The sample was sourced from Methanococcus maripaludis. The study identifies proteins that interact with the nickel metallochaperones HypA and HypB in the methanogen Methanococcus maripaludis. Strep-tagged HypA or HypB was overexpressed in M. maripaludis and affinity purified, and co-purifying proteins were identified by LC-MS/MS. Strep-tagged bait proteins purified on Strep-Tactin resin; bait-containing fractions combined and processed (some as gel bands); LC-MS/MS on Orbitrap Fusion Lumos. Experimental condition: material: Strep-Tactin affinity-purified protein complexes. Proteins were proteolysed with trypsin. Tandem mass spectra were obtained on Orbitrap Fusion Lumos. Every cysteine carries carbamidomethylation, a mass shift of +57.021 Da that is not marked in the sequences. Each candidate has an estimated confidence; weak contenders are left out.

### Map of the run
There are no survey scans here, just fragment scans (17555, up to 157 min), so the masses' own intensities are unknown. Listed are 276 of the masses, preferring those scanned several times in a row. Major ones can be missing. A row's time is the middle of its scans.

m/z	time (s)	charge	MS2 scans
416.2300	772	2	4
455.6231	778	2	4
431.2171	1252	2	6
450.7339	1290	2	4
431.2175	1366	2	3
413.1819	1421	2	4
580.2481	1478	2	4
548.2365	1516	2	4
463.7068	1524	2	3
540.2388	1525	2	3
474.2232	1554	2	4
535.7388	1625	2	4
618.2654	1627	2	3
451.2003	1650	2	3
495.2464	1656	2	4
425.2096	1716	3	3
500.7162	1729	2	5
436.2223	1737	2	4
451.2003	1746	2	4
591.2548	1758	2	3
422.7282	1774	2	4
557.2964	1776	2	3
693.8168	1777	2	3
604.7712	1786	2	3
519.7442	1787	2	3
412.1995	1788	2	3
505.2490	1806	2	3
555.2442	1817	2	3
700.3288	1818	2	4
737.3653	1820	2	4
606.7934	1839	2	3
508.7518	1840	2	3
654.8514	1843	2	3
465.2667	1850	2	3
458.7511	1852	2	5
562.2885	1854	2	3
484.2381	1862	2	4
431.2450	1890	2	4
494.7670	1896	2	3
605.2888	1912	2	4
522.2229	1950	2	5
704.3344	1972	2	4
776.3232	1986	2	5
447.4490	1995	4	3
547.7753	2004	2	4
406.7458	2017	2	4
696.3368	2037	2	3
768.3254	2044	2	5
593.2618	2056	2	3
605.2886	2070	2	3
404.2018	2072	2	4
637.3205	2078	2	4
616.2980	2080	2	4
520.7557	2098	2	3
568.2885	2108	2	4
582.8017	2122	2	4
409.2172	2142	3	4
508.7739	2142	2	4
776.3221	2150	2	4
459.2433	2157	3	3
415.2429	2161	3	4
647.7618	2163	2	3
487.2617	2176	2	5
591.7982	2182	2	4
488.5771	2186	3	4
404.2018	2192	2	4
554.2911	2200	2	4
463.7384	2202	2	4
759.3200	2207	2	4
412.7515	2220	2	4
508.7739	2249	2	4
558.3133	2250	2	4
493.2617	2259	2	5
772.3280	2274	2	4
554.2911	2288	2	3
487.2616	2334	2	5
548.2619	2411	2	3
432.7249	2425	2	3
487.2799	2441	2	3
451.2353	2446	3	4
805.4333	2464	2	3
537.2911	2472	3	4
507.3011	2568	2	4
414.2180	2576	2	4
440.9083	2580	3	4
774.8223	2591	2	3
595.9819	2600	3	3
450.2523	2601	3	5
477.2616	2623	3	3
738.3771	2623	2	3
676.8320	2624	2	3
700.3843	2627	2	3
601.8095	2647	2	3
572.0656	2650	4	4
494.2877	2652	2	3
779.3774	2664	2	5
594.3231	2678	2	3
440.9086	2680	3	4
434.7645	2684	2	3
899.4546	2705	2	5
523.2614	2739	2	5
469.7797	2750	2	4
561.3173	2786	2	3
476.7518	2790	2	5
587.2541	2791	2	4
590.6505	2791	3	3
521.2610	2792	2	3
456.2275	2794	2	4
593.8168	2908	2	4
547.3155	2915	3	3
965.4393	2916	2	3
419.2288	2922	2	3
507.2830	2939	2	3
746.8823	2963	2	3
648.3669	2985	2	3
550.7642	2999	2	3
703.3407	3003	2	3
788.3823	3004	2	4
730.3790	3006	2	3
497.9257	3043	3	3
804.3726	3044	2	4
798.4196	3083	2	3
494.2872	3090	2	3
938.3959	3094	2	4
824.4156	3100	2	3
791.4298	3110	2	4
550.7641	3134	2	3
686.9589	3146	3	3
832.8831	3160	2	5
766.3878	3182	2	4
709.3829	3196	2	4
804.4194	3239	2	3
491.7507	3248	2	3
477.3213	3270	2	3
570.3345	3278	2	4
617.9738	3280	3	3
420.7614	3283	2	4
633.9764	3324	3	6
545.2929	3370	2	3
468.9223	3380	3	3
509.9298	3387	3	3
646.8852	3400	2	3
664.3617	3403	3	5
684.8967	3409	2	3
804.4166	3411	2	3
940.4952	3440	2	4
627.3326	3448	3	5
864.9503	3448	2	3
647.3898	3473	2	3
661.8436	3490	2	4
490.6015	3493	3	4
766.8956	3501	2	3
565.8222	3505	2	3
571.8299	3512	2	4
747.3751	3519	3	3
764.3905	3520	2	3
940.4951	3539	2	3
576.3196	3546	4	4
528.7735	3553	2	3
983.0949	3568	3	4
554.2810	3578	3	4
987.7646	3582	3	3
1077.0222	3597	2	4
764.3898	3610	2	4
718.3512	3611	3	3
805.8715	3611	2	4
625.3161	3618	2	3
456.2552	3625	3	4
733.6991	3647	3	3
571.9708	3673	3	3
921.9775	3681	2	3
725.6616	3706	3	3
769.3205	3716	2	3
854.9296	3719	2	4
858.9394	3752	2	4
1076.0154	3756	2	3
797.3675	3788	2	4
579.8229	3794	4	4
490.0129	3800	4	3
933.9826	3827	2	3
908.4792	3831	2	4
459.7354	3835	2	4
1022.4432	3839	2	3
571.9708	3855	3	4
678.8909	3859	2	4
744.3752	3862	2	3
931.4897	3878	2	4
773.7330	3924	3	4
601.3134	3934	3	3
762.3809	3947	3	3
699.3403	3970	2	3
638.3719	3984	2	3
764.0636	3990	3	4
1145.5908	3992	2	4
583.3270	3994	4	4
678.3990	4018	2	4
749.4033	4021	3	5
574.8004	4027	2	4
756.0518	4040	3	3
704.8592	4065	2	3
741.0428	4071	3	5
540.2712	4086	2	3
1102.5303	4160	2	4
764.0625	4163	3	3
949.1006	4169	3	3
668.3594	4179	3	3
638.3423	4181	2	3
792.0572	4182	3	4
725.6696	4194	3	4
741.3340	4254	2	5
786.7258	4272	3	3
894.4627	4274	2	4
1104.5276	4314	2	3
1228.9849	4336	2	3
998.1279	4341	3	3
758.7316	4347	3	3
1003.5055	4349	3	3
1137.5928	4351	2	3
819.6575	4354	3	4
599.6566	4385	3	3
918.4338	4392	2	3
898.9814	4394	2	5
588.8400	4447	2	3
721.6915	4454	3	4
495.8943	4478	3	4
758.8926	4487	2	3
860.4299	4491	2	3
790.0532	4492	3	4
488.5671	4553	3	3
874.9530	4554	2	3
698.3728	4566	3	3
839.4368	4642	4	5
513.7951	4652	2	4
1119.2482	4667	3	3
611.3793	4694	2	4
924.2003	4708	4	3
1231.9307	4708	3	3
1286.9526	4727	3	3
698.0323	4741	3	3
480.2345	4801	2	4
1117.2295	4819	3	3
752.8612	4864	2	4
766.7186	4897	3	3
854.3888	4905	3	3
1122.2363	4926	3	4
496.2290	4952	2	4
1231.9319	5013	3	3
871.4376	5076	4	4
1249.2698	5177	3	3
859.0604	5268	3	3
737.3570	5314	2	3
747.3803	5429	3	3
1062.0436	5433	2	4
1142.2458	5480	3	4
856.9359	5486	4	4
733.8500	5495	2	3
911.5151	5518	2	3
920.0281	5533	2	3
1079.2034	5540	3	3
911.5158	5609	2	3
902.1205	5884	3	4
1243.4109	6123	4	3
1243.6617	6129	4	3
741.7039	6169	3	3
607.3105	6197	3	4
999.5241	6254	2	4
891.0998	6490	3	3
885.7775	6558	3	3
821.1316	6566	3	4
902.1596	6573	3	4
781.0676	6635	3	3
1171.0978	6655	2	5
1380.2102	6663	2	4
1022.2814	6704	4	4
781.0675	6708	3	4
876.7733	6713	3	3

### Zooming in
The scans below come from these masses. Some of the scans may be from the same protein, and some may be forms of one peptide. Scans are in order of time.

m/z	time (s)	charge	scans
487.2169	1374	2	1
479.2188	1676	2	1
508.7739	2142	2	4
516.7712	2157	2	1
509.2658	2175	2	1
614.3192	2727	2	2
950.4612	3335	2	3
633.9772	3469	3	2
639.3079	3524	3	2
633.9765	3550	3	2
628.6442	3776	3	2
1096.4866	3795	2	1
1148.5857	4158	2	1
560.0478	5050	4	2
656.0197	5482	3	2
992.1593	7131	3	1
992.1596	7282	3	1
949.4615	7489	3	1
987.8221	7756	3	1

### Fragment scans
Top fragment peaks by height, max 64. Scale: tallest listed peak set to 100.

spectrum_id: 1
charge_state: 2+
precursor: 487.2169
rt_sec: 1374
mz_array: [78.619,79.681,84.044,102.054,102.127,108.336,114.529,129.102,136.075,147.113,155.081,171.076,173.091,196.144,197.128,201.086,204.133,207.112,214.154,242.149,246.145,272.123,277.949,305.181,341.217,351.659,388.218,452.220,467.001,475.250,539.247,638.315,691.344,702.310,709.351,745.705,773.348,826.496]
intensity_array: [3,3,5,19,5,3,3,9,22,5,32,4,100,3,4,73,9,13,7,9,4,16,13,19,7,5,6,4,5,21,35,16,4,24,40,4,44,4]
Peak annotations: 147.113 [y1 +K], 204.133 [y2 +G], 305.181 [y3 +T], 452.220 [y4 +M[Oxidation]], 539.247 [y5 +S], 702.310 [y6 +Y], 351.659 [y6^2+], 773.348 [y7 +A], 201.086 [b2 +AE], 272.123 [b3 +A], 129.102 [y1-18], 388.218 [y4-64], 475.250 [y5-64], 638.315 [y6-64], 709.351 [y7-64], 173.091 [a2], 84.044 [Imm-E-18], 102.054 [Imm-E], 136.075 [Imm-Y]
Putative peptide: AEAYSM[Oxidation]TGK [almost certain]

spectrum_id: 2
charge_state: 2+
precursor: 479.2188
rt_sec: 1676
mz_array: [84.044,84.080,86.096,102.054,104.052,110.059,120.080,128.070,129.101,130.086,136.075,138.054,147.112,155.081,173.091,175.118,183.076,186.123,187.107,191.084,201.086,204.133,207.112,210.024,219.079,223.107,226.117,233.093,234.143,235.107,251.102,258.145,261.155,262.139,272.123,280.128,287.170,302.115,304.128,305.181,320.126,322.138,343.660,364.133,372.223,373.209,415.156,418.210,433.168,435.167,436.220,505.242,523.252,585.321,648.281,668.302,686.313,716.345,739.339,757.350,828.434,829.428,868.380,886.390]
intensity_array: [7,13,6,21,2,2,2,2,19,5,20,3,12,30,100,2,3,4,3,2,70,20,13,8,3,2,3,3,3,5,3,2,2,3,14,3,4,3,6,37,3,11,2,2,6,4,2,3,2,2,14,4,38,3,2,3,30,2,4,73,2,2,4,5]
Against scan 1, this peptide measures about 16.00 Da lighter. Shared peaks include scan 1's b2, b3, y1, y2 and y3. Moved by the same mass, divided by the ion's charge: that scan's y4 to 436.220, y5 to 523.252, y6 to 686.313, y6^2+ to 343.660, y7 to 757.350.
Peak annotations: 147.112 [y1 +K], 204.133 [y2 +G], 305.181 [y3 +T], 436.220 [y4 +M], 523.252 [y5 +S], 686.313 [y6 +Y], 343.660 [y6^2+], 757.350 [y7 +A], 886.390 [y8 +E], 201.086 [b2 +AE], 272.123 [b3 +A], 129.101 [y1-18], 130.086 [y1-17], 186.123 [y2-18], 187.107 [y2-17], 287.170 [y3-18], 418.210 [y4-18], 505.242 [y5-18], 668.302 [y6-18], 739.339 [y7-18], 868.380 [y8-18], 183.076 [b2-18], 173.091 [a2], 191.084 [internal-SM-28], 207.112 [internal-AY-28], 219.079 [internal-SM], 223.107 [internal-YS-28], 233.093 [internal-MT], 235.107 [internal-AY], 251.102 [internal-YS], 302.115 [internal-SMT-18], 304.128 [internal-AYS-18], 320.126 [internal-SMT], 322.138 [internal-AYS], 84.044 [Imm-E-18], 84.080 [Imm-K-17], 102.054 [Imm-E], 104.052 [Imm-M], 136.075 [Imm-Y]
Putative peptide: AEAYSMTGK [almost certain]

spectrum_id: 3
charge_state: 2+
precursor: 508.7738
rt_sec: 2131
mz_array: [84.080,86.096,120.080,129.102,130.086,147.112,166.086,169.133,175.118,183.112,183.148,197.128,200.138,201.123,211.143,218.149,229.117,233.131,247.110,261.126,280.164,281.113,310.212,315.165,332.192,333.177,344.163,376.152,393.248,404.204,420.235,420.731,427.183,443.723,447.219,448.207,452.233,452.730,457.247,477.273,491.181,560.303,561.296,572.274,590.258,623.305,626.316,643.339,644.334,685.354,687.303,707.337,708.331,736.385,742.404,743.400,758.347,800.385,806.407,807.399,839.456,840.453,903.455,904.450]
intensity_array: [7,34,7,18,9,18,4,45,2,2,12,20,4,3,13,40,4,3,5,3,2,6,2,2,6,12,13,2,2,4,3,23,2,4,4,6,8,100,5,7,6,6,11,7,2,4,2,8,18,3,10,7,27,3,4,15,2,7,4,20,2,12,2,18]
Peak annotations: 147.112 [y1 +K], 218.149 [y2 +A], 332.192 [y3 +N], 447.219 [y4 +D], 560.303 [y5 +L], 707.337 [y6 +M[Oxidation]], 806.407 [y7 +V], 903.455 [y8 +P], 452.233 [y8^2+], 211.143 [b2 +IP], 310.212 [b3 +V], 457.247 [b4 +M[Oxidation]], 685.354 [b6 +LD], 129.102 [y1-18], 130.086 [y1-17], 200.138 [y2-18], 201.123 [y2-17], 315.165 [y3-17], 643.339 [y6-64], 742.404 [y7-64], 839.456 [y8-64], 420.235 [y8-64^2+], 443.723 [y8-17^2+], 393.248 [b4-64], 183.148 [a2], 344.163 [internal-PVM[Oxidation]], 376.152 [internal-M[Oxidation]LD], 572.274 [internal-PVM[Oxidation]LD], 84.080 [Imm-K-17], 86.096 [Imm-L/I]
Putative peptide: IPVM[Oxidation]LDNAK [almost certain]

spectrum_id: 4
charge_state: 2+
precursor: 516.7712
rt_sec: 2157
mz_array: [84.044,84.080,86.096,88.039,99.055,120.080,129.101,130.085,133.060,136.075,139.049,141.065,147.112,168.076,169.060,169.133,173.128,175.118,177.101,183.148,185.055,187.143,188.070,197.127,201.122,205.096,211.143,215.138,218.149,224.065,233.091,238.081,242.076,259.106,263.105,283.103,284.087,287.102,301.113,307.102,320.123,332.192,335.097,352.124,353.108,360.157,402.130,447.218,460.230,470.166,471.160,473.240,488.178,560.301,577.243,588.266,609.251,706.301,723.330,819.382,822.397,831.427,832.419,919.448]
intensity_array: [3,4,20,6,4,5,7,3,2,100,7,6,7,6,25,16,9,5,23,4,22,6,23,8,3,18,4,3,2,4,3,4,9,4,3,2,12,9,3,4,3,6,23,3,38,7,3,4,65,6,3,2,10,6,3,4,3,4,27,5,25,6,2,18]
Relative to scan 3, the neutral mass is about 15.99 Da heavier. Shared peaks include scan 3's b2, y1, y2, y3, y4 and y5. Shifted by that mass, divided by the ion's charge: that scan's b4 to 473.240, y6 to 723.330, y7 to 822.397, y8 to 919.448, y8^2+ to 460.230.
Peak annotations: 147.112 [y1 +K], 218.149 [y2 +A], 332.192 [y3 +N], 447.218 [y4 +D], 560.301 [y5 +L], 723.330 [y6 +M[Dioxidation]], 822.397 [y7 +V], 919.448 [y8 +P], 460.230 [y8^2+], 211.143 [b2 +IP], 473.240 [b4 +VM[Dioxidation]], 129.101 [y1-18], 130.085 [y1-17], 201.122 [y2-17], 706.301 [y6-17], 183.148 [a2], 301.113 [internal-DNA], 360.157 [internal-PVM[Dioxidation]], 588.266 [internal-PVM[Dioxidation]LD], 84.080 [Imm-K-17], 86.096 [Imm-L/I], 88.039 [Imm-D]
Putative peptide: IPVM[Dioxidation]LDNAK [highly likely]

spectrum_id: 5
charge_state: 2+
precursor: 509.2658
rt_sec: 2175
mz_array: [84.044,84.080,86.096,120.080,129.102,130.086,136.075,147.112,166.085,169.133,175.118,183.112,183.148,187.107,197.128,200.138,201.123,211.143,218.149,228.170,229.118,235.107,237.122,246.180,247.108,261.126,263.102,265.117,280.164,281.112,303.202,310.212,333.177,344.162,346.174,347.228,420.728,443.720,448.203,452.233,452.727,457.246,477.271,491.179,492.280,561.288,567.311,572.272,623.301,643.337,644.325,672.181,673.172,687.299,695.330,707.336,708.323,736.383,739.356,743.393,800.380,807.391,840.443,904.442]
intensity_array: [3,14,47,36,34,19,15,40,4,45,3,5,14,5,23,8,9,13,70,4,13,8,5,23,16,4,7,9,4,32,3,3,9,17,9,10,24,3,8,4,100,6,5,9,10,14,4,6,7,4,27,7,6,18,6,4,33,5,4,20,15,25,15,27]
Against scan 3, the neutral mass is about 0.98 Da heavier. The peaks in common include that scan's b2, b3, b4, y1 and y2. Moved by the same mass: scan 3's y3 to 333.177, y4 to 448.203, y5 to 561.288, y6 to 708.323, y7 to 807.391.
Peak annotations: 147.112 [y1 +K], 218.149 [y2 +A], 333.177 [y3 +N[Deamidated]], 448.203 [y4 +D], 561.288 [y5 +L], 708.323 [y6 +M[Oxidation]], 807.391 [y7 +V], 904.442 [y8 +P], 452.727 [y8^2+], 211.143 [b2 +IP], 310.212 [b3 +V], 457.246 [b4 +M[Oxidation]], 800.380 [b7 +LDN[Deamidated]], 129.102 [y1-18], 130.086 [y1-17], 200.138 [y2-18], 201.123 [y2-17], 644.325 [y6-64], 743.393 [y7-64], 840.443 [y8-64], 420.728 [y8-64^2+], 443.720 [y8-18^2+], 736.383 [b7-64], 183.148 [a2], 477.271 [precursor-64^2+], 169.133 [internal-PV-28], 197.128 [internal-PV], 229.118 [internal-LD], 261.126 [internal-M[Oxidation]L], 344.162 [internal-PVM[Oxidation]], 491.179 [internal-M[Oxidation]LDN[Deamidated]], 572.272 [internal-PVM[Oxidation]LD], 687.299 [internal-PVM[Oxidation]LDN[Deamidated]], 84.080 [Imm-K-17], 86.096 [Imm-L/I]
Putative peptide: IPVM[Oxidation]LDN[Deamidated]AK [almost certain]

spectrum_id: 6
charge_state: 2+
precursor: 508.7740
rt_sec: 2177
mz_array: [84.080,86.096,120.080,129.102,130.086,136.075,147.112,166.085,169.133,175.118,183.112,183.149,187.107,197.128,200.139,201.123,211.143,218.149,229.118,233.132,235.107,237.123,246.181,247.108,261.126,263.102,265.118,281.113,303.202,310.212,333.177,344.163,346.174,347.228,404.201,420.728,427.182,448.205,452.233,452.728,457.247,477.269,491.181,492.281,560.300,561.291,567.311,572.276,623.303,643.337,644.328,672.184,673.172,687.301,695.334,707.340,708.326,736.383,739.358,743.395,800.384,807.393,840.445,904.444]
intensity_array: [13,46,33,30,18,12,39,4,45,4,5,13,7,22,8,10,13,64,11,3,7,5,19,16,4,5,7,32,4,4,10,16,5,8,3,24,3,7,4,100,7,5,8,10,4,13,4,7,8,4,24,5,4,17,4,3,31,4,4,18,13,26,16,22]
Same precursor as scan 3. Recurring here: that scan's b2, b3, b4, y1, y2, y5, y6 and y8^2+.
Peak annotations: 147.112 [y1 +K], 218.149 [y2 +A], 560.300 [y5 +LDN], 707.340 [y6 +M[Oxidation]], 452.233 [y8^2+ +PV], 211.143 [b2 +IP], 310.212 [b3 +V], 457.247 [b4 +M[Oxidation]], 129.102 [y1-18], 130.086 [y1-17], 200.139 [y2-18], 201.123 [y2-17], 643.337 [y6-64], 183.149 [a2], 344.163 [internal-PVM[Oxidation]], 572.276 [internal-PVM[Oxidation]LD], 84.080 [Imm-K-17], 86.096 [Imm-L/I]
Putative peptide: IPVM[Oxidation]LDNAK [highly likely]; alternatively IPVM[Oxidation]LNDAK [less likely]
Two adjacent residues could be the other way round.

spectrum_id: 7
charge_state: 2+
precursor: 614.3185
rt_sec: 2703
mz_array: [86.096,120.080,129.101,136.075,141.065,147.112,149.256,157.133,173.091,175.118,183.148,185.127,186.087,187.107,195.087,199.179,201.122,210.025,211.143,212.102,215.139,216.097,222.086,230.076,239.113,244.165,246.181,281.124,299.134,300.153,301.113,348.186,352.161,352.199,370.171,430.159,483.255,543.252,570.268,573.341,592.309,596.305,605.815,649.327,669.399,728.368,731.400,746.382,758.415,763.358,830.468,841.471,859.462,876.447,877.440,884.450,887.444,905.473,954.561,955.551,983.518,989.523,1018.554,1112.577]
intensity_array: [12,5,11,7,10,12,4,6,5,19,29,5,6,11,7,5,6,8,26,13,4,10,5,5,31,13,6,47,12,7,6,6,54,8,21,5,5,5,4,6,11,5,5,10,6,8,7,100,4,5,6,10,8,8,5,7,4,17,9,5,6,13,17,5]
Peak annotations: 147.112 [y1 +K], 244.165 [y2 +P], 763.358 [y6], 876.447 [y7 +I], 989.523 [y8 +L], 239.113 [b2 +TH], 352.199 [b3 +L], 129.101 [y1-18], 605.815 [precursor-17^2+], 86.096 [Imm-L/I]
Putative peptide: THLIEAW[Dioxidation]TPK [less likely]

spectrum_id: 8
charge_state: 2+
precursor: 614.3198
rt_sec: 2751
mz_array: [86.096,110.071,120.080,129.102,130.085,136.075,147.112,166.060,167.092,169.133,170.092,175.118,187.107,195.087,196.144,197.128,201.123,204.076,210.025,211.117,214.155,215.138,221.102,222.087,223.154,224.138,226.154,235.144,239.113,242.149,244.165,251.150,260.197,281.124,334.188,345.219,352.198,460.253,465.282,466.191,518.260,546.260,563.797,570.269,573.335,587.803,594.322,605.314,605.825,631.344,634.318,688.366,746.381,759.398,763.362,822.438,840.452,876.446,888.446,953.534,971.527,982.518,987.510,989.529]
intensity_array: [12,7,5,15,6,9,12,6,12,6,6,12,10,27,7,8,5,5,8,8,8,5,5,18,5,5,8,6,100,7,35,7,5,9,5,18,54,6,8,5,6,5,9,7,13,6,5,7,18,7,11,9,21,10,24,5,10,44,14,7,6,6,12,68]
Peak annotations: 147.112 [y1 +K], 244.165 [y2 +P], 634.318 [y5 +AW[Dioxidation]T], 763.362 [y6 +E], 876.446 [y7 +I], 989.529 [y8 +L], 563.797 [y9^2+ +H], 239.113 [b2 +TH], 352.198 [b3 +L], 465.282 [b4 +I], 594.322 [b5 +E], 129.102 [y1-18], 130.085 [y1-17], 226.154 [y2-18], 546.260 [y4-17], 971.527 [y8-18], 221.102 [b2-18], 334.188 [b3-18], 211.117 [a2], 605.314 [precursor-18^2+], 223.154 [internal-HL-28], 251.150 [internal-HL], 86.096 [Imm-L/I], 110.071 [Imm-H]
Putative peptide: THLIEAW[Dioxidation]TPK [highly likely]

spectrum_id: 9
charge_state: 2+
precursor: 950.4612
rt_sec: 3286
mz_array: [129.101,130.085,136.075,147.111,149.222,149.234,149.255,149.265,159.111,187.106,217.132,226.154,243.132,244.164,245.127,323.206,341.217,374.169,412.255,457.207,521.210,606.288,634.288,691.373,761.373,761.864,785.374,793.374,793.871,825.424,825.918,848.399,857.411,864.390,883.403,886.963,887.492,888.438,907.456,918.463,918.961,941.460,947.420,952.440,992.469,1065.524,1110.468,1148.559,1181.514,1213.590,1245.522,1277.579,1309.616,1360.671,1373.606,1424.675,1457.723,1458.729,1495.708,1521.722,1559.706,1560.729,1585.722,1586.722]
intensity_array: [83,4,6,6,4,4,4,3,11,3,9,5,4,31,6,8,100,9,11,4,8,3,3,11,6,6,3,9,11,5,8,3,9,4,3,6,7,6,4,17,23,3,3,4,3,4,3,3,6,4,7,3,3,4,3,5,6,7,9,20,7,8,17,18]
Peak annotations: 147.111 [y1 +K], 244.164 [y2 +P], 341.217 [y3 +P], 952.440 [y8], 1065.524 [y9 +L], 1585.722 [y13], 857.411 [y14^2+ +K], 187.106 [b2 +SV], 412.255 [b4 +KP], 1559.706 [b13], 129.101 [y1-18], 130.085 [y1-17], 226.154 [y2-18], 323.206 [y3-18], 888.438 [y8-64], 1148.559 [y10-64], 1424.675 [y12-64], 1521.722 [y13-64], 848.399 [y14-18^2+], 1495.708 [b13-64], 159.111 [a2], 918.463 [precursor-64^2+], 941.460 [precursor-18^2+], 374.169 [internal-PFE], 634.288 [internal-PFEM[Oxidation]L], 136.075 [Imm-Y], 918.961 [precursor-64^2+ isotope], 1586.722 [y13 isotope]
Putative peptide: SVKPFEM[Oxidation]LTEM[Oxidation]YAPPK [almost certain]

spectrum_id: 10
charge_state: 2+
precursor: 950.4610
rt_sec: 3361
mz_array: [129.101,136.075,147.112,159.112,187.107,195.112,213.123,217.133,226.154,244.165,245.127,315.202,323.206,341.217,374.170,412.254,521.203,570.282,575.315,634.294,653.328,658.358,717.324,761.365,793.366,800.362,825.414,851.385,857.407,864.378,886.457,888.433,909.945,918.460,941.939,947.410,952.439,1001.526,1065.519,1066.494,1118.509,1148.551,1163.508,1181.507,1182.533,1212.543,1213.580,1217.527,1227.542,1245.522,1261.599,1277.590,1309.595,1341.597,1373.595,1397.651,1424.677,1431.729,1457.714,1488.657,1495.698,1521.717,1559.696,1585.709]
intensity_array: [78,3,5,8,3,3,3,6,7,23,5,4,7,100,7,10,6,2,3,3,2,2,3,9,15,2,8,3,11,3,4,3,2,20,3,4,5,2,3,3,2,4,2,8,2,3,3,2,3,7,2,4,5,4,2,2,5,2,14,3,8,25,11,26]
Same precursor as scan 9. The peaks in common include scan 9's b13, y1, y2, y3, y8, y9, y13 and y14^2+.
Peak annotations: 147.112 [y1 +K], 244.165 [y2 +P], 341.217 [y3 +P], 575.315 [y5 +YA], 851.385 [y7 +EM[Oxidation]], 952.439 [y8 +T], 1065.519 [y9 +L], 1212.543 [y10 +M[Oxidation]], 1341.597 [y11 +E], 1585.709 [y13 +PF], 793.366 [y13^2+], 857.407 [y14^2+ +K], 187.107 [b2 +SV], 315.202 [b3 +K], 412.254 [b4 +P], 1488.657 [b12], 1559.696 [b13 +A], 129.101 [y1-18], 226.154 [y2-18], 323.206 [y3-18], 1001.526 [y9-64], 1148.551 [y10-64], 1521.717 [y13-64], 761.365 [y13-64^2+], 825.414 [y14-64^2+], 1261.599 [b11-64], 1495.698 [b13-64], 159.112 [a2], 918.460 [precursor-64^2+], 941.939 [precursor-17^2+], 195.112 [internal-PP], 217.133 [internal-PF-28], 245.127 [internal-PF], 374.170 [internal-PFE], 521.203 [internal-PFEM[Oxidation]], 136.075 [Imm-Y]
Putative peptide: SVKPFEM[Oxidation]LTEM[Oxidation]YAPPK [almost certain]

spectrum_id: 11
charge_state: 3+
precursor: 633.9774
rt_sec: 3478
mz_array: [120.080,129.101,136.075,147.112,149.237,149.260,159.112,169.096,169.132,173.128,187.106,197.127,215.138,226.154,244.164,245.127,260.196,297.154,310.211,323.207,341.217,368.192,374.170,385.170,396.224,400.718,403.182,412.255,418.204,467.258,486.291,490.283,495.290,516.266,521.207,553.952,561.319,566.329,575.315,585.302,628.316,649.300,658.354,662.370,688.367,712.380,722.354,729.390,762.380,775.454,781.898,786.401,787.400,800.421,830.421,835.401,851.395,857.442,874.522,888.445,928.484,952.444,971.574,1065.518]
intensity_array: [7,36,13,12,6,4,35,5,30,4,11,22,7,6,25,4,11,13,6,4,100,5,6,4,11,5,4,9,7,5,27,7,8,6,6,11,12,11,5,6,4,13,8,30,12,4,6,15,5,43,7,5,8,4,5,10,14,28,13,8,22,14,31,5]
Same neutral mass as scan 9, in a different charge state, but 3 min later. Recurring here: that scan's b2, b4, y1, y2, y3, y8 and y9.
Peak annotations: 147.112 [y1 +K], 244.164 [y2 +P], 341.217 [y3 +P], 575.315 [y5 +YA], 722.354 [y6 +M[Oxidation]], 851.395 [y7 +E], 952.444 [y8 +T], 1065.518 [y9 +L], 187.106 [b2 +SV], 412.255 [b4 +KP], 688.367 [b6 +FE], 835.401 [b7 +M[Oxidation]], 418.204 [b7^2+], 129.101 [y1-18], 226.154 [y2-18], 323.207 [y3-18], 658.354 [y6-64], 787.400 [y7-64], 888.445 [y8-64], 169.096 [b2-18], 516.266 [b9-18^2+], 159.112 [a2], 374.170 [internal-PFE], 521.207 [internal-PFEM[Oxidation]], 120.080 [Imm-F], 136.075 [Imm-Y]
Putative peptide: SVKPFEM[Oxidation]LTEM[Oxidation]YAPPK [almost certain]
Another precursor seems to contribute: APAQVVYAGAPVITATEIK, charge 3, m/z 633.69; its peaks: 260.196 [y2], 368.192 [b4], 467.258 [b5], 490.283 [y4], 561.319 [y5], 566.329 [b6], 662.370 [y6], 729.390 [b7], 775.454 [y7], 874.522 [y8], 928.484 [b10], 971.574 [y9]

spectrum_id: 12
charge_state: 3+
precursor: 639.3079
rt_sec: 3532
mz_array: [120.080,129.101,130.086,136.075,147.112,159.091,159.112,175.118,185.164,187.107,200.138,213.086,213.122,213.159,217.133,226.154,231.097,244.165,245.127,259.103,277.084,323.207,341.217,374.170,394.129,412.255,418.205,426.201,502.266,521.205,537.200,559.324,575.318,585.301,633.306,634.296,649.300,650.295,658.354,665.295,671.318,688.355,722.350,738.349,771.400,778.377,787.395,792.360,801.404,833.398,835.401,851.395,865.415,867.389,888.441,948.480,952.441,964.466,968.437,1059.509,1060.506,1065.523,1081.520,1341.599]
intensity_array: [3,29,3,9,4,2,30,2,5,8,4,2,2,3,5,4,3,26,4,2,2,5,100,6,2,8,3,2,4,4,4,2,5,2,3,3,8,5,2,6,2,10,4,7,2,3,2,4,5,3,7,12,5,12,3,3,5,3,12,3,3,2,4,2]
Relative to scan 11, this peptide measures about 15.99 Da heavier. The peaks in common include that scan's b2, b4, y1, y2, y3, y5, y6 and y8. Shifted by that mass, divided by the ion's charge: that scan's b7 to 851.395, b7^2+ to 426.201.
Peak annotations: 147.112 [y1 +K], 244.165 [y2 +P], 341.217 [y3 +P], 575.318 [y5 +YA], 722.350 [y6 +M[Oxidation]], 952.441 [y8 +TE], 865.415 [y14^2+], 187.107 [b2 +SV], 412.255 [b4 +KP], 559.324 [b5 +F], 851.395 [b7 +EM[Dioxidation]], 426.201 [b7^2+], 964.466 [b8 +L], 1065.523 [b9 +T], 1341.599 [b11 +EM[Oxidation]], 129.101 [y1-18], 130.086 [y1-17], 226.154 [y2-18], 323.207 [y3-18], 658.354 [y6-64], 787.395 [y7-64], 888.441 [y8-64], 792.360 [y13-18^2+], 159.112 [a2], 633.306 [precursor-18^3+], 213.086 [internal-TE-18], 217.133 [internal-PF-28], 231.097 [internal-TE], 245.127 [internal-PF], 277.084 [internal-EM[Oxidation]], 374.170 [internal-PFE], 502.266 [internal-KPFE], 537.200 [internal-PFEM[Dioxidation]], 120.080 [Imm-F], 136.075 [Imm-Y]
Putative peptide: SVKPFEM[Dioxidation]LTEM[Oxidation]YAPPK [highly likely]

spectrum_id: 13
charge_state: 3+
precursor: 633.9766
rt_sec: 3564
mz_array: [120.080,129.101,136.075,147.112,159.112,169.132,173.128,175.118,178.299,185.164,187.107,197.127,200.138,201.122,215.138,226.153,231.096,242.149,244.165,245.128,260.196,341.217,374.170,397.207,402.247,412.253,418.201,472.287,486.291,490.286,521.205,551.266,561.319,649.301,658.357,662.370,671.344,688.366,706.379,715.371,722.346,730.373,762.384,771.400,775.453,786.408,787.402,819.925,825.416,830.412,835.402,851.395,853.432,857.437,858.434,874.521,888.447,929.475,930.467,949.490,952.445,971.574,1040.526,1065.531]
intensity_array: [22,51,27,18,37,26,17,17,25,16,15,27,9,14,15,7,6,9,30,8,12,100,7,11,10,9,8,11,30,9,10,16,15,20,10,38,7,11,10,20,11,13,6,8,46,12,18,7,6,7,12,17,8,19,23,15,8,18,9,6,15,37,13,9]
The same neutral mass as scan 9, at another charge, but 5 min later. The peaks in common include that scan's b2, b4, y1, y2, y3, y8 and y9.
Peak annotations: 147.112 [y1 +K], 244.165 [y2 +P], 341.217 [y3 +P], 722.346 [y6 +M[Oxidation]YA], 851.395 [y7 +E], 952.445 [y8 +T], 1065.531 [y9 +L], 187.107 [b2 +SV], 412.253 [b4 +KP], 688.366 [b6 +FE], 835.402 [b7 +M[Oxidation]], 418.201 [b7^2+], 129.101 [y1-18], 226.153 [y2-18], 658.357 [y6-64], 888.447 [y8-64], 671.344 [b6-17], 771.400 [b7-64], 930.467 [b8-18], 159.112 [a2], 374.170 [internal-PFE], 472.287 [internal-VKPF], 521.205 [internal-PFEM[Oxidation]], 120.080 [Imm-F], 136.075 [Imm-Y]
Putative peptide: SVKPFEM[Oxidation]LTEM[Oxidation]YAPPK [almost certain]

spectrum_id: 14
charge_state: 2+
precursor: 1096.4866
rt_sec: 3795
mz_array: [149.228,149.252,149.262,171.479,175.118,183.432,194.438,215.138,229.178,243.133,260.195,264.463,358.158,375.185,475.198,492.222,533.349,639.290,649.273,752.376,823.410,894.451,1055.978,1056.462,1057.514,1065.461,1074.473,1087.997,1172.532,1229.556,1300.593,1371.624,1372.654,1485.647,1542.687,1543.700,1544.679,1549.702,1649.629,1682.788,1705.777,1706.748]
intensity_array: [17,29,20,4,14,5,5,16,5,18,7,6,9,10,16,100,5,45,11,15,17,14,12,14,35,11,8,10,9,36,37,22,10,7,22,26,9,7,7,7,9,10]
Peak annotations: -
Putative peptide: not identified

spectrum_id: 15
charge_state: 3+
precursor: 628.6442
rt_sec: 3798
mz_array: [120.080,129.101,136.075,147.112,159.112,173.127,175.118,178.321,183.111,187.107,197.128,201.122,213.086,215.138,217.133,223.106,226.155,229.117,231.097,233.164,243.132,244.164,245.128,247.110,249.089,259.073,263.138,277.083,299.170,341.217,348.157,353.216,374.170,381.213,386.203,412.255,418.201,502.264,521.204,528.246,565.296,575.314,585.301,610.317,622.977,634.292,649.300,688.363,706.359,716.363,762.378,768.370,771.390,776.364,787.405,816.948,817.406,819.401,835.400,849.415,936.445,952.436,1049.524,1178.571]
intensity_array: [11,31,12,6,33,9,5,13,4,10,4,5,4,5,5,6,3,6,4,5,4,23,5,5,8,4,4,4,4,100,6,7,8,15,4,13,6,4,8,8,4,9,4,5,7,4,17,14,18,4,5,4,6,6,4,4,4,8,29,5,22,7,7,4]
Against scan 10, the neutral mass is about 16.00 Da lighter. Shared peaks include that scan's b2, b4, y1, y2, y3 and y5. Moved by the same mass, divided by the ion's charge: that scan's y8 to 936.445, y14^2+ to 849.415.
Peak annotations: 147.112 [y1 +K], 244.164 [y2 +P], 341.217 [y3 +P], 575.314 [y5 +YA], 706.359 [y6 +M], 936.445 [y8 +TE], 849.415 [y14^2+], 187.107 [b2 +SV], 412.255 [b4 +KP], 688.363 [b6 +FE], 835.400 [b7 +M[Oxidation]], 418.201 [b7^2+], 1049.524 [b9 +LT], 1178.571 [b10 +E], 129.101 [y1-18], 226.155 [y2-18], 776.364 [y13-18^2+], 159.112 [a2], 622.977 [precursor-17^3+], 197.128 [internal-LT-18], 213.086 [internal-TE-18], 215.138 [internal-LT], 217.133 [internal-PF-28], 231.097 [internal-TE], 245.128 [internal-PF], 249.089 [internal-EM[Oxidation]-28], 259.073 [internal-EM[Oxidation]-18], 277.083 [internal-EM[Oxidation]], 374.170 [internal-PFE], 502.264 [internal-KPFE], 521.204 [internal-PFEM[Oxidation]], 120.080 [Imm-F], 136.075 [Imm-Y]
Putative peptide: SVKPFEM[Oxidation]LTEMYAPPK [almost certain]

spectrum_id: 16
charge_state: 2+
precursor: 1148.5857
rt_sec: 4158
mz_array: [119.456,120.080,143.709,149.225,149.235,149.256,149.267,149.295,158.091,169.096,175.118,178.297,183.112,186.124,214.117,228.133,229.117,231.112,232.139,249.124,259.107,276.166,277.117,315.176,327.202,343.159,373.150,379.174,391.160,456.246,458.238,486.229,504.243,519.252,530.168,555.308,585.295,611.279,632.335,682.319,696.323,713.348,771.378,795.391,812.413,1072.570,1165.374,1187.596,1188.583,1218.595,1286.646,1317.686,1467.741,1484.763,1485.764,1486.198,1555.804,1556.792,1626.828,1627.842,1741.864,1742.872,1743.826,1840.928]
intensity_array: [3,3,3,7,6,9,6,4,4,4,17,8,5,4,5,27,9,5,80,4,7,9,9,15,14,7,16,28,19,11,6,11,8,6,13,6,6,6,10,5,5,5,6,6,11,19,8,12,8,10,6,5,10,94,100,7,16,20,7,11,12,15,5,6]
Peak annotations: 175.118 [y1 +R], 276.166 [y2 +T], 519.252 [y4 +NE], 632.335 [y5 +L], 1484.763 [y13], 1555.804 [y14 +A], 1626.828 [y15 +A], 1741.864 [y16 +D], 1840.928 [y17 +V], 228.133 [b2 +LN], 327.202 [b3 +V], 456.246 [b4 +E], 555.308 [b5 +V], 812.413 [b8 +DAA], 158.091 [y1-17], 1467.741 [y13-17], 795.391 [b8-17], 343.159 [internal-NVE], 1485.764 [y13 isotope], 1627.842 [y15 isotope], 1742.872 [y16 isotope]
Putative peptide: LNVEVDAAP[Oxidation]AVDLNQVLNETR [more likely than not]

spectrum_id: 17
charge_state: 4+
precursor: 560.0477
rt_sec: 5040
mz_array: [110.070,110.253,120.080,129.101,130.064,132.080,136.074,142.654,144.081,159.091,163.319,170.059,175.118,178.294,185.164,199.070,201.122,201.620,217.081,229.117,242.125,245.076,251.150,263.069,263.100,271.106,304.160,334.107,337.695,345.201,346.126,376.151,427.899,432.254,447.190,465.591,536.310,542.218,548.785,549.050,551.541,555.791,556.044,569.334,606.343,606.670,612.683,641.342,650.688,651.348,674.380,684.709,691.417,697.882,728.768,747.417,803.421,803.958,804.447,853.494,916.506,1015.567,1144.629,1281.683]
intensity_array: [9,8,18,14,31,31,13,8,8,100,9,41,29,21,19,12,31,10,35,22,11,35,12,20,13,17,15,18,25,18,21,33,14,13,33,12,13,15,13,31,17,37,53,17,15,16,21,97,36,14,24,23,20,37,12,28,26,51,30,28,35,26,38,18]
Peak annotations: 175.118 [y1 +R], 304.160 [y2 +E], 432.254 [y3 +K], 674.380 [y5 +IE], 337.695 [y5^2+], 803.421 [y6 +E], 916.506 [y7 +L], 1015.567 [y8 +V], 1144.629 [y9 +E], 1281.683 [y10 +H], 641.342 [y10^2+], 427.899 [y10^3+], 697.882 [y11^2+ +L], 465.591 [y11^3+], 747.417 [y12^2+ +V], 803.958 [y13^2+ +L], 536.310 [y13^3+], 853.494 [y14^2+ +V], 569.334 [y14^3+], 650.688 [y16^3+ +DE], 555.791 [precursor-17^4+], 199.070 [internal-TD-18], 201.122 [internal-EV-28], 217.081 [internal-TD], 229.117 [internal-EV], 245.076 [internal-DE], 251.150 [internal-LH], 346.126 [internal-TDE], 110.070 [Imm-H], 159.091 [Imm-W], 556.044 [precursor-17^4+ isotope]
Putative peptide: WTDEVLVLHEVLEIEKER [almost certain]

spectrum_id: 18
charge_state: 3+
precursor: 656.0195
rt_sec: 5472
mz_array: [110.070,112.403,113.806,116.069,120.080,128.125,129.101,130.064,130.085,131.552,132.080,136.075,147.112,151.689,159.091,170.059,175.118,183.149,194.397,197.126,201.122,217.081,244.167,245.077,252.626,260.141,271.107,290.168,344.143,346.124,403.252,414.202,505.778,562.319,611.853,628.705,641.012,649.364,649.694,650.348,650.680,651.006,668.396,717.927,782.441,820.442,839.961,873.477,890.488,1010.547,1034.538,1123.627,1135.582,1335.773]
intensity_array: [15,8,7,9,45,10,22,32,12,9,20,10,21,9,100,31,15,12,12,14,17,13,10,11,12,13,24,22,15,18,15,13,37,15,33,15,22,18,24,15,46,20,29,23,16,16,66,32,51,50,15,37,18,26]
Relative to scan 17, the neutral mass is about 271.13 Da lighter. Shifted by that mass, divided by the ion's charge: that scan's y5 to 403.252 (y3 here), y10 to 1010.547 (y8 here), y10^2+ to 505.778 (y8^2+ here), y11^2+ to 562.319 (y9^2+ here), y12^2+ to 611.853 (y10^2+ here).
Peak annotations: 147.112 [y1 +K], 290.168 [y2 +E[Methyl]], 403.252 [y3 +I], 873.477 [y7], 1010.547 [y8 +H], 505.778 [y8^2+], 1123.627 [y9 +L], 562.319 [y9^2+], 611.853 [y10^2+ +V], 1335.773 [y11 +L], 668.396 [y11^2+], 717.927 [y12^2+ +V], 782.441 [y13^2+ +E], 839.961 [y14^2+ +D], 890.488 [y15^2+ +T], 129.101 [y1-18], 130.085 [y1-17], 260.141 [a2], 650.348 [precursor-17^3+], 217.081 [internal-TD], 245.077 [internal-DE], 344.143 [internal-DEV], 346.124 [internal-TDE], 110.070 [Imm-H], 159.091 [Imm-W]
Putative peptide: WTDEVLVLHEVLEIE[Methyl]K [highly likely]

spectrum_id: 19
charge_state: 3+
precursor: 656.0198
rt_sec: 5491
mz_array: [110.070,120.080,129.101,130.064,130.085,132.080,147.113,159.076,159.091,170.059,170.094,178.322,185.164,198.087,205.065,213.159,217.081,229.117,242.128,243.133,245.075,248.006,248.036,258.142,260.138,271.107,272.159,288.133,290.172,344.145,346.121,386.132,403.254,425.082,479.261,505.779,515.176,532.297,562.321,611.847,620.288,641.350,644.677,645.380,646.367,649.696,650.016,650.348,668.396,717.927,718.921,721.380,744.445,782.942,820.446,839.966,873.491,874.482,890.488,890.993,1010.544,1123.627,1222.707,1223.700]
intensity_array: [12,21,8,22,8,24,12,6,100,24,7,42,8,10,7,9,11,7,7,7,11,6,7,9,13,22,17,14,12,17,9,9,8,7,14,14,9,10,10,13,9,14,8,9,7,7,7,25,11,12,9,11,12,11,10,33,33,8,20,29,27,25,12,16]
The same precursor as scan 18 and at about the same time. Shared peaks include scan 18's y8, y8^2+, y9, y9^2+, y11^2+, y12^2+, y14^2+ and y15^2+.
Peak annotations: 147.113 [y1 +K], 290.172 [y2 +E[Methyl]], 403.254 [y3 +I], 532.297 [y4 +E], 645.380 [y5 +L], 744.445 [y6 +V], 873.491 [y7 +E], 1010.544 [y8 +H], 505.779 [y8^2+], 1123.627 [y9 +L], 562.321 [y9^2+], 1222.707 [y10 +V], 668.396 [y11^2+ +L], 717.927 [y12^2+ +V], 839.966 [y14^2+ +DE], 890.488 [y15^2+ +T], 288.133 [b2 +WT], 129.101 [y1-18], 130.085 [y1-17], 272.159 [y2-18], 258.142 [y4-17^2+], 260.138 [a2], 650.016 [precursor-18^3+], 650.348 [precursor-17^3+], 185.164 [internal-VL-28], 213.159 [internal-VL], 217.081 [internal-TD], 229.117 [internal-EV], 243.133 [internal-LE], 245.075 [internal-DE], 344.145 [internal-DEV], 346.121 [internal-TDE], 479.261 [internal-VLHE], 110.070 [Imm-H], 159.091 [Imm-W], 890.993 [y15^2+ isotope], 1223.700 [y10 isotope]
Putative peptide: WTDEVLVLHEVLEIE[Methyl]K [highly likely]

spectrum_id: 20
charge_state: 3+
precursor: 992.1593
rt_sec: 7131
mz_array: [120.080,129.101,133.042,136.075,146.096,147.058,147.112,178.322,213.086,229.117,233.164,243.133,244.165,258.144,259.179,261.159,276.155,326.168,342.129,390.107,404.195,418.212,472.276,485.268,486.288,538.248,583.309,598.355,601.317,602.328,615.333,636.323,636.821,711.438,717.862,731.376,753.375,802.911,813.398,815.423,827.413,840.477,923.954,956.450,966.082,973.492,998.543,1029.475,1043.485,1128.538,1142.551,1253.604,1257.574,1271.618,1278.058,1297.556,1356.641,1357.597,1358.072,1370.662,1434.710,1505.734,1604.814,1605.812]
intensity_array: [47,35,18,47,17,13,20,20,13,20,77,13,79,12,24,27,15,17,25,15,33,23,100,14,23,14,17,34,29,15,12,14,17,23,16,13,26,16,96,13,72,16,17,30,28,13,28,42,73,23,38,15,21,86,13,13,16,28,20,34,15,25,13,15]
Peak annotations: 147.112 [y1 +K], 276.155 [y2 +E], 472.276 [y4 +PV], 601.317 [y5 +E], 813.398 [y7 +PD], 956.450 [y8 +E[Methyl]], 1043.485 [y9 +S], 1142.551 [y10 +V], 1370.662 [y12 +VE], 485.268 [b4], 598.355 [b5 +I], 711.438 [b6 +I], 840.477 [b7 +E], 998.543 [b9 +SA], 636.323 [b12^2+ +SEG], 1434.710 [b13 +Y], 717.862 [b13^2+], 1505.734 [b14 +A], 753.375 [b14^2+], 1604.814 [b15 +V], 802.911 [b15^2+], 129.101 [y1-18], 258.144 [y2-18], 583.309 [y5-18], 1253.604 [y11-18], 213.086 [internal-PD], 229.117 [internal-VE], 243.133 [internal-EI], 326.168 [internal-EPV], 342.129 [internal-PDE], 538.248 [internal-PDEPV], 136.075 [Imm-Y], 636.821 [b12^2+ isotope], 1605.812 [b15 isotope]
Putative peptide: KVQEIIESASEGYAVVEVSE[Methyl]PDEPVEK [about even]; alternatively KVQEIIESASEGYAVVEVSEPD[Methyl]EPVEK [less likely]; alternatively KVQEIIESASEGYAVVEVSEPDE[Methyl]PVEK [less likely]
The doubt is over which residue is modified.

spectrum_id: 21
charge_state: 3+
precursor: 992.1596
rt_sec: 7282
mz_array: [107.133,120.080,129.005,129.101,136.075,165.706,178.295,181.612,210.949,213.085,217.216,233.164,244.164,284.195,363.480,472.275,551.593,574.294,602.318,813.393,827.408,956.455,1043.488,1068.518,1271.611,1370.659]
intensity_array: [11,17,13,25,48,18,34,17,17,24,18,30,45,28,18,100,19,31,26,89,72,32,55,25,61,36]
Peak annotations: 472.275 [y4], 813.393 [y7 +PDE], 956.455 [y8 +E[Methyl]], 1043.488 [y9 +S], 1271.611 [y11 +EV], 1370.659 [y12 +V], 129.101 [y1-18], 213.085 [internal-PD], 136.075 [Imm-Y]
Putative peptide: KVQEIIESASEGYAVVEVSE[Methyl]PDEPVEK [less likely]; alternatively KVQEIIESASEGYAVVEVSEPDE[Methyl]PVEK [less likely]; alternatively KVQEIIESASEGYAVVEVSEPD[Methyl]EPVEK [less likely]
The doubt is over which residue is modified.

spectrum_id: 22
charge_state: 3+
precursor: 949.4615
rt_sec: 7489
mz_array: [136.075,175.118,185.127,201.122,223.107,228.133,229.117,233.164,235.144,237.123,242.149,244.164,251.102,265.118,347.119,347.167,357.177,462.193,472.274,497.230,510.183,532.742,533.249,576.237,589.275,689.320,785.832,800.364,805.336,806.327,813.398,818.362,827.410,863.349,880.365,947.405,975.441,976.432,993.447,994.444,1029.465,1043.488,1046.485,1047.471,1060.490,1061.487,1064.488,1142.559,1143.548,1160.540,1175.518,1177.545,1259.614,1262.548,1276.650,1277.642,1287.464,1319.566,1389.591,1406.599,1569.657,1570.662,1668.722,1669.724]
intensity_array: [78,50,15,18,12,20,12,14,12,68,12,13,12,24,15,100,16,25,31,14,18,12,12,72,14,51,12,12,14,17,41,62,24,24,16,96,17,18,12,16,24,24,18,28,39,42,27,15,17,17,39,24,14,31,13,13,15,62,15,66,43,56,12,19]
Peak annotations: 472.274 [y4], 813.398 [y7 +PDE], 1043.488 [y9 +SE[Methyl]], 1142.559 [y10 +V], 228.133 [b2 +VQ], 357.177 [b3 +E], 1143.548 [b11], 136.075 [Imm-Y]
Putative peptide: VQEIIESASEGYAVVEVSE[Methyl]PDEPVEK [less likely]

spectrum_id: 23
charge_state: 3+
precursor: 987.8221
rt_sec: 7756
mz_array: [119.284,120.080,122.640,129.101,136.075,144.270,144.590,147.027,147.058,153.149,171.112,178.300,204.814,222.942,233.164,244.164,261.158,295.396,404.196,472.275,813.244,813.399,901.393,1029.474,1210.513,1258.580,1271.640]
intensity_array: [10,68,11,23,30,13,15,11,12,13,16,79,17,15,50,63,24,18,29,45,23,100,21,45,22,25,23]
Peak annotations: 472.275 [y4], 813.399 [y7 +PDE], 1029.474 [y9 +SE], 1271.640 [b12], 129.101 [y1-18], 136.075 [Imm-Y]
Putative peptide: KVQEIIESASEGYAVVEVSEPDEPVEK at M+1 [about even]

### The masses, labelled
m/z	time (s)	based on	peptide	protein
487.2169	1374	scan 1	AEAYSM[Oxidation]TGK	atpI
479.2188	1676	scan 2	AEAYSMTGK	atpI
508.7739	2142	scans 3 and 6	IPVM[Oxidation]LDNAK	atpI
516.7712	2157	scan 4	IPVM[Dioxidation]LDNAK	atpI
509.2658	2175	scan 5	IPVM[Oxidation]LDN[Deamidated]AK	atpI
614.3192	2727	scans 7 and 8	THLIEAW[Dioxidation]TPK	atpI
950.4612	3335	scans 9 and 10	SVKPFEM[Oxidation]LTEM[Oxidation]YAPPK	atpI
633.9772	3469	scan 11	SVKPFEM[Oxidation]LTEM[Oxidation]YAPPK	atpI
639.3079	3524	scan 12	SVKPFEM[Dioxidation]LTEM[Oxidation]YAPPK	atpI
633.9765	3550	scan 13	SVKPFEM[Oxidation]LTEM[Oxidation]YAPPK	atpI
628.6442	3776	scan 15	SVKPFEM[Oxidation]LTEMYAPPK	atpI
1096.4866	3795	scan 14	unlabelled	-
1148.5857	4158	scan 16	LNVEVDAAP[Oxidation]AVDLNQVLNETR (uncertain)	-
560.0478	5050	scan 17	WTDEVLVLHEVLEIEKER	atpI
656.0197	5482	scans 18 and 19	WTDEVLVLHEVLEIE[Methyl]K	atpI
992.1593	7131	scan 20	KVQEIIESASEGYAVVEVSE[Methyl]PDEPVEK (site uncertain)	atpI
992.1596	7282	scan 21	KVQEIIESASEGYAVVEVSE[Methyl]PDEPVEK (only a guess)	atpI, if the peptide is right
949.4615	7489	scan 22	VQEIIESASEGYAVVEVSE[Methyl]PDEPVEK (only a guess)	atpI, if the peptide is right
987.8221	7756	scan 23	KVQEIIESASEGYAVVEVSEPDEPVEK at M+1 (uncertain)	atpI, if the peptide is right

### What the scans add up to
- Scans 1, 2, 3, 4, 5, 6, 8, 9, 10, 11, 12, 13, 15, 17, 18, 19 and 20: 7 peptides of A-type ATP synthase subunit I (atpI, Q6LYF2). These scans cover residues 277-303, 307-316 and 321-372 of its 686 residues. Scans 7, 21, 22 and 23 may belong here too.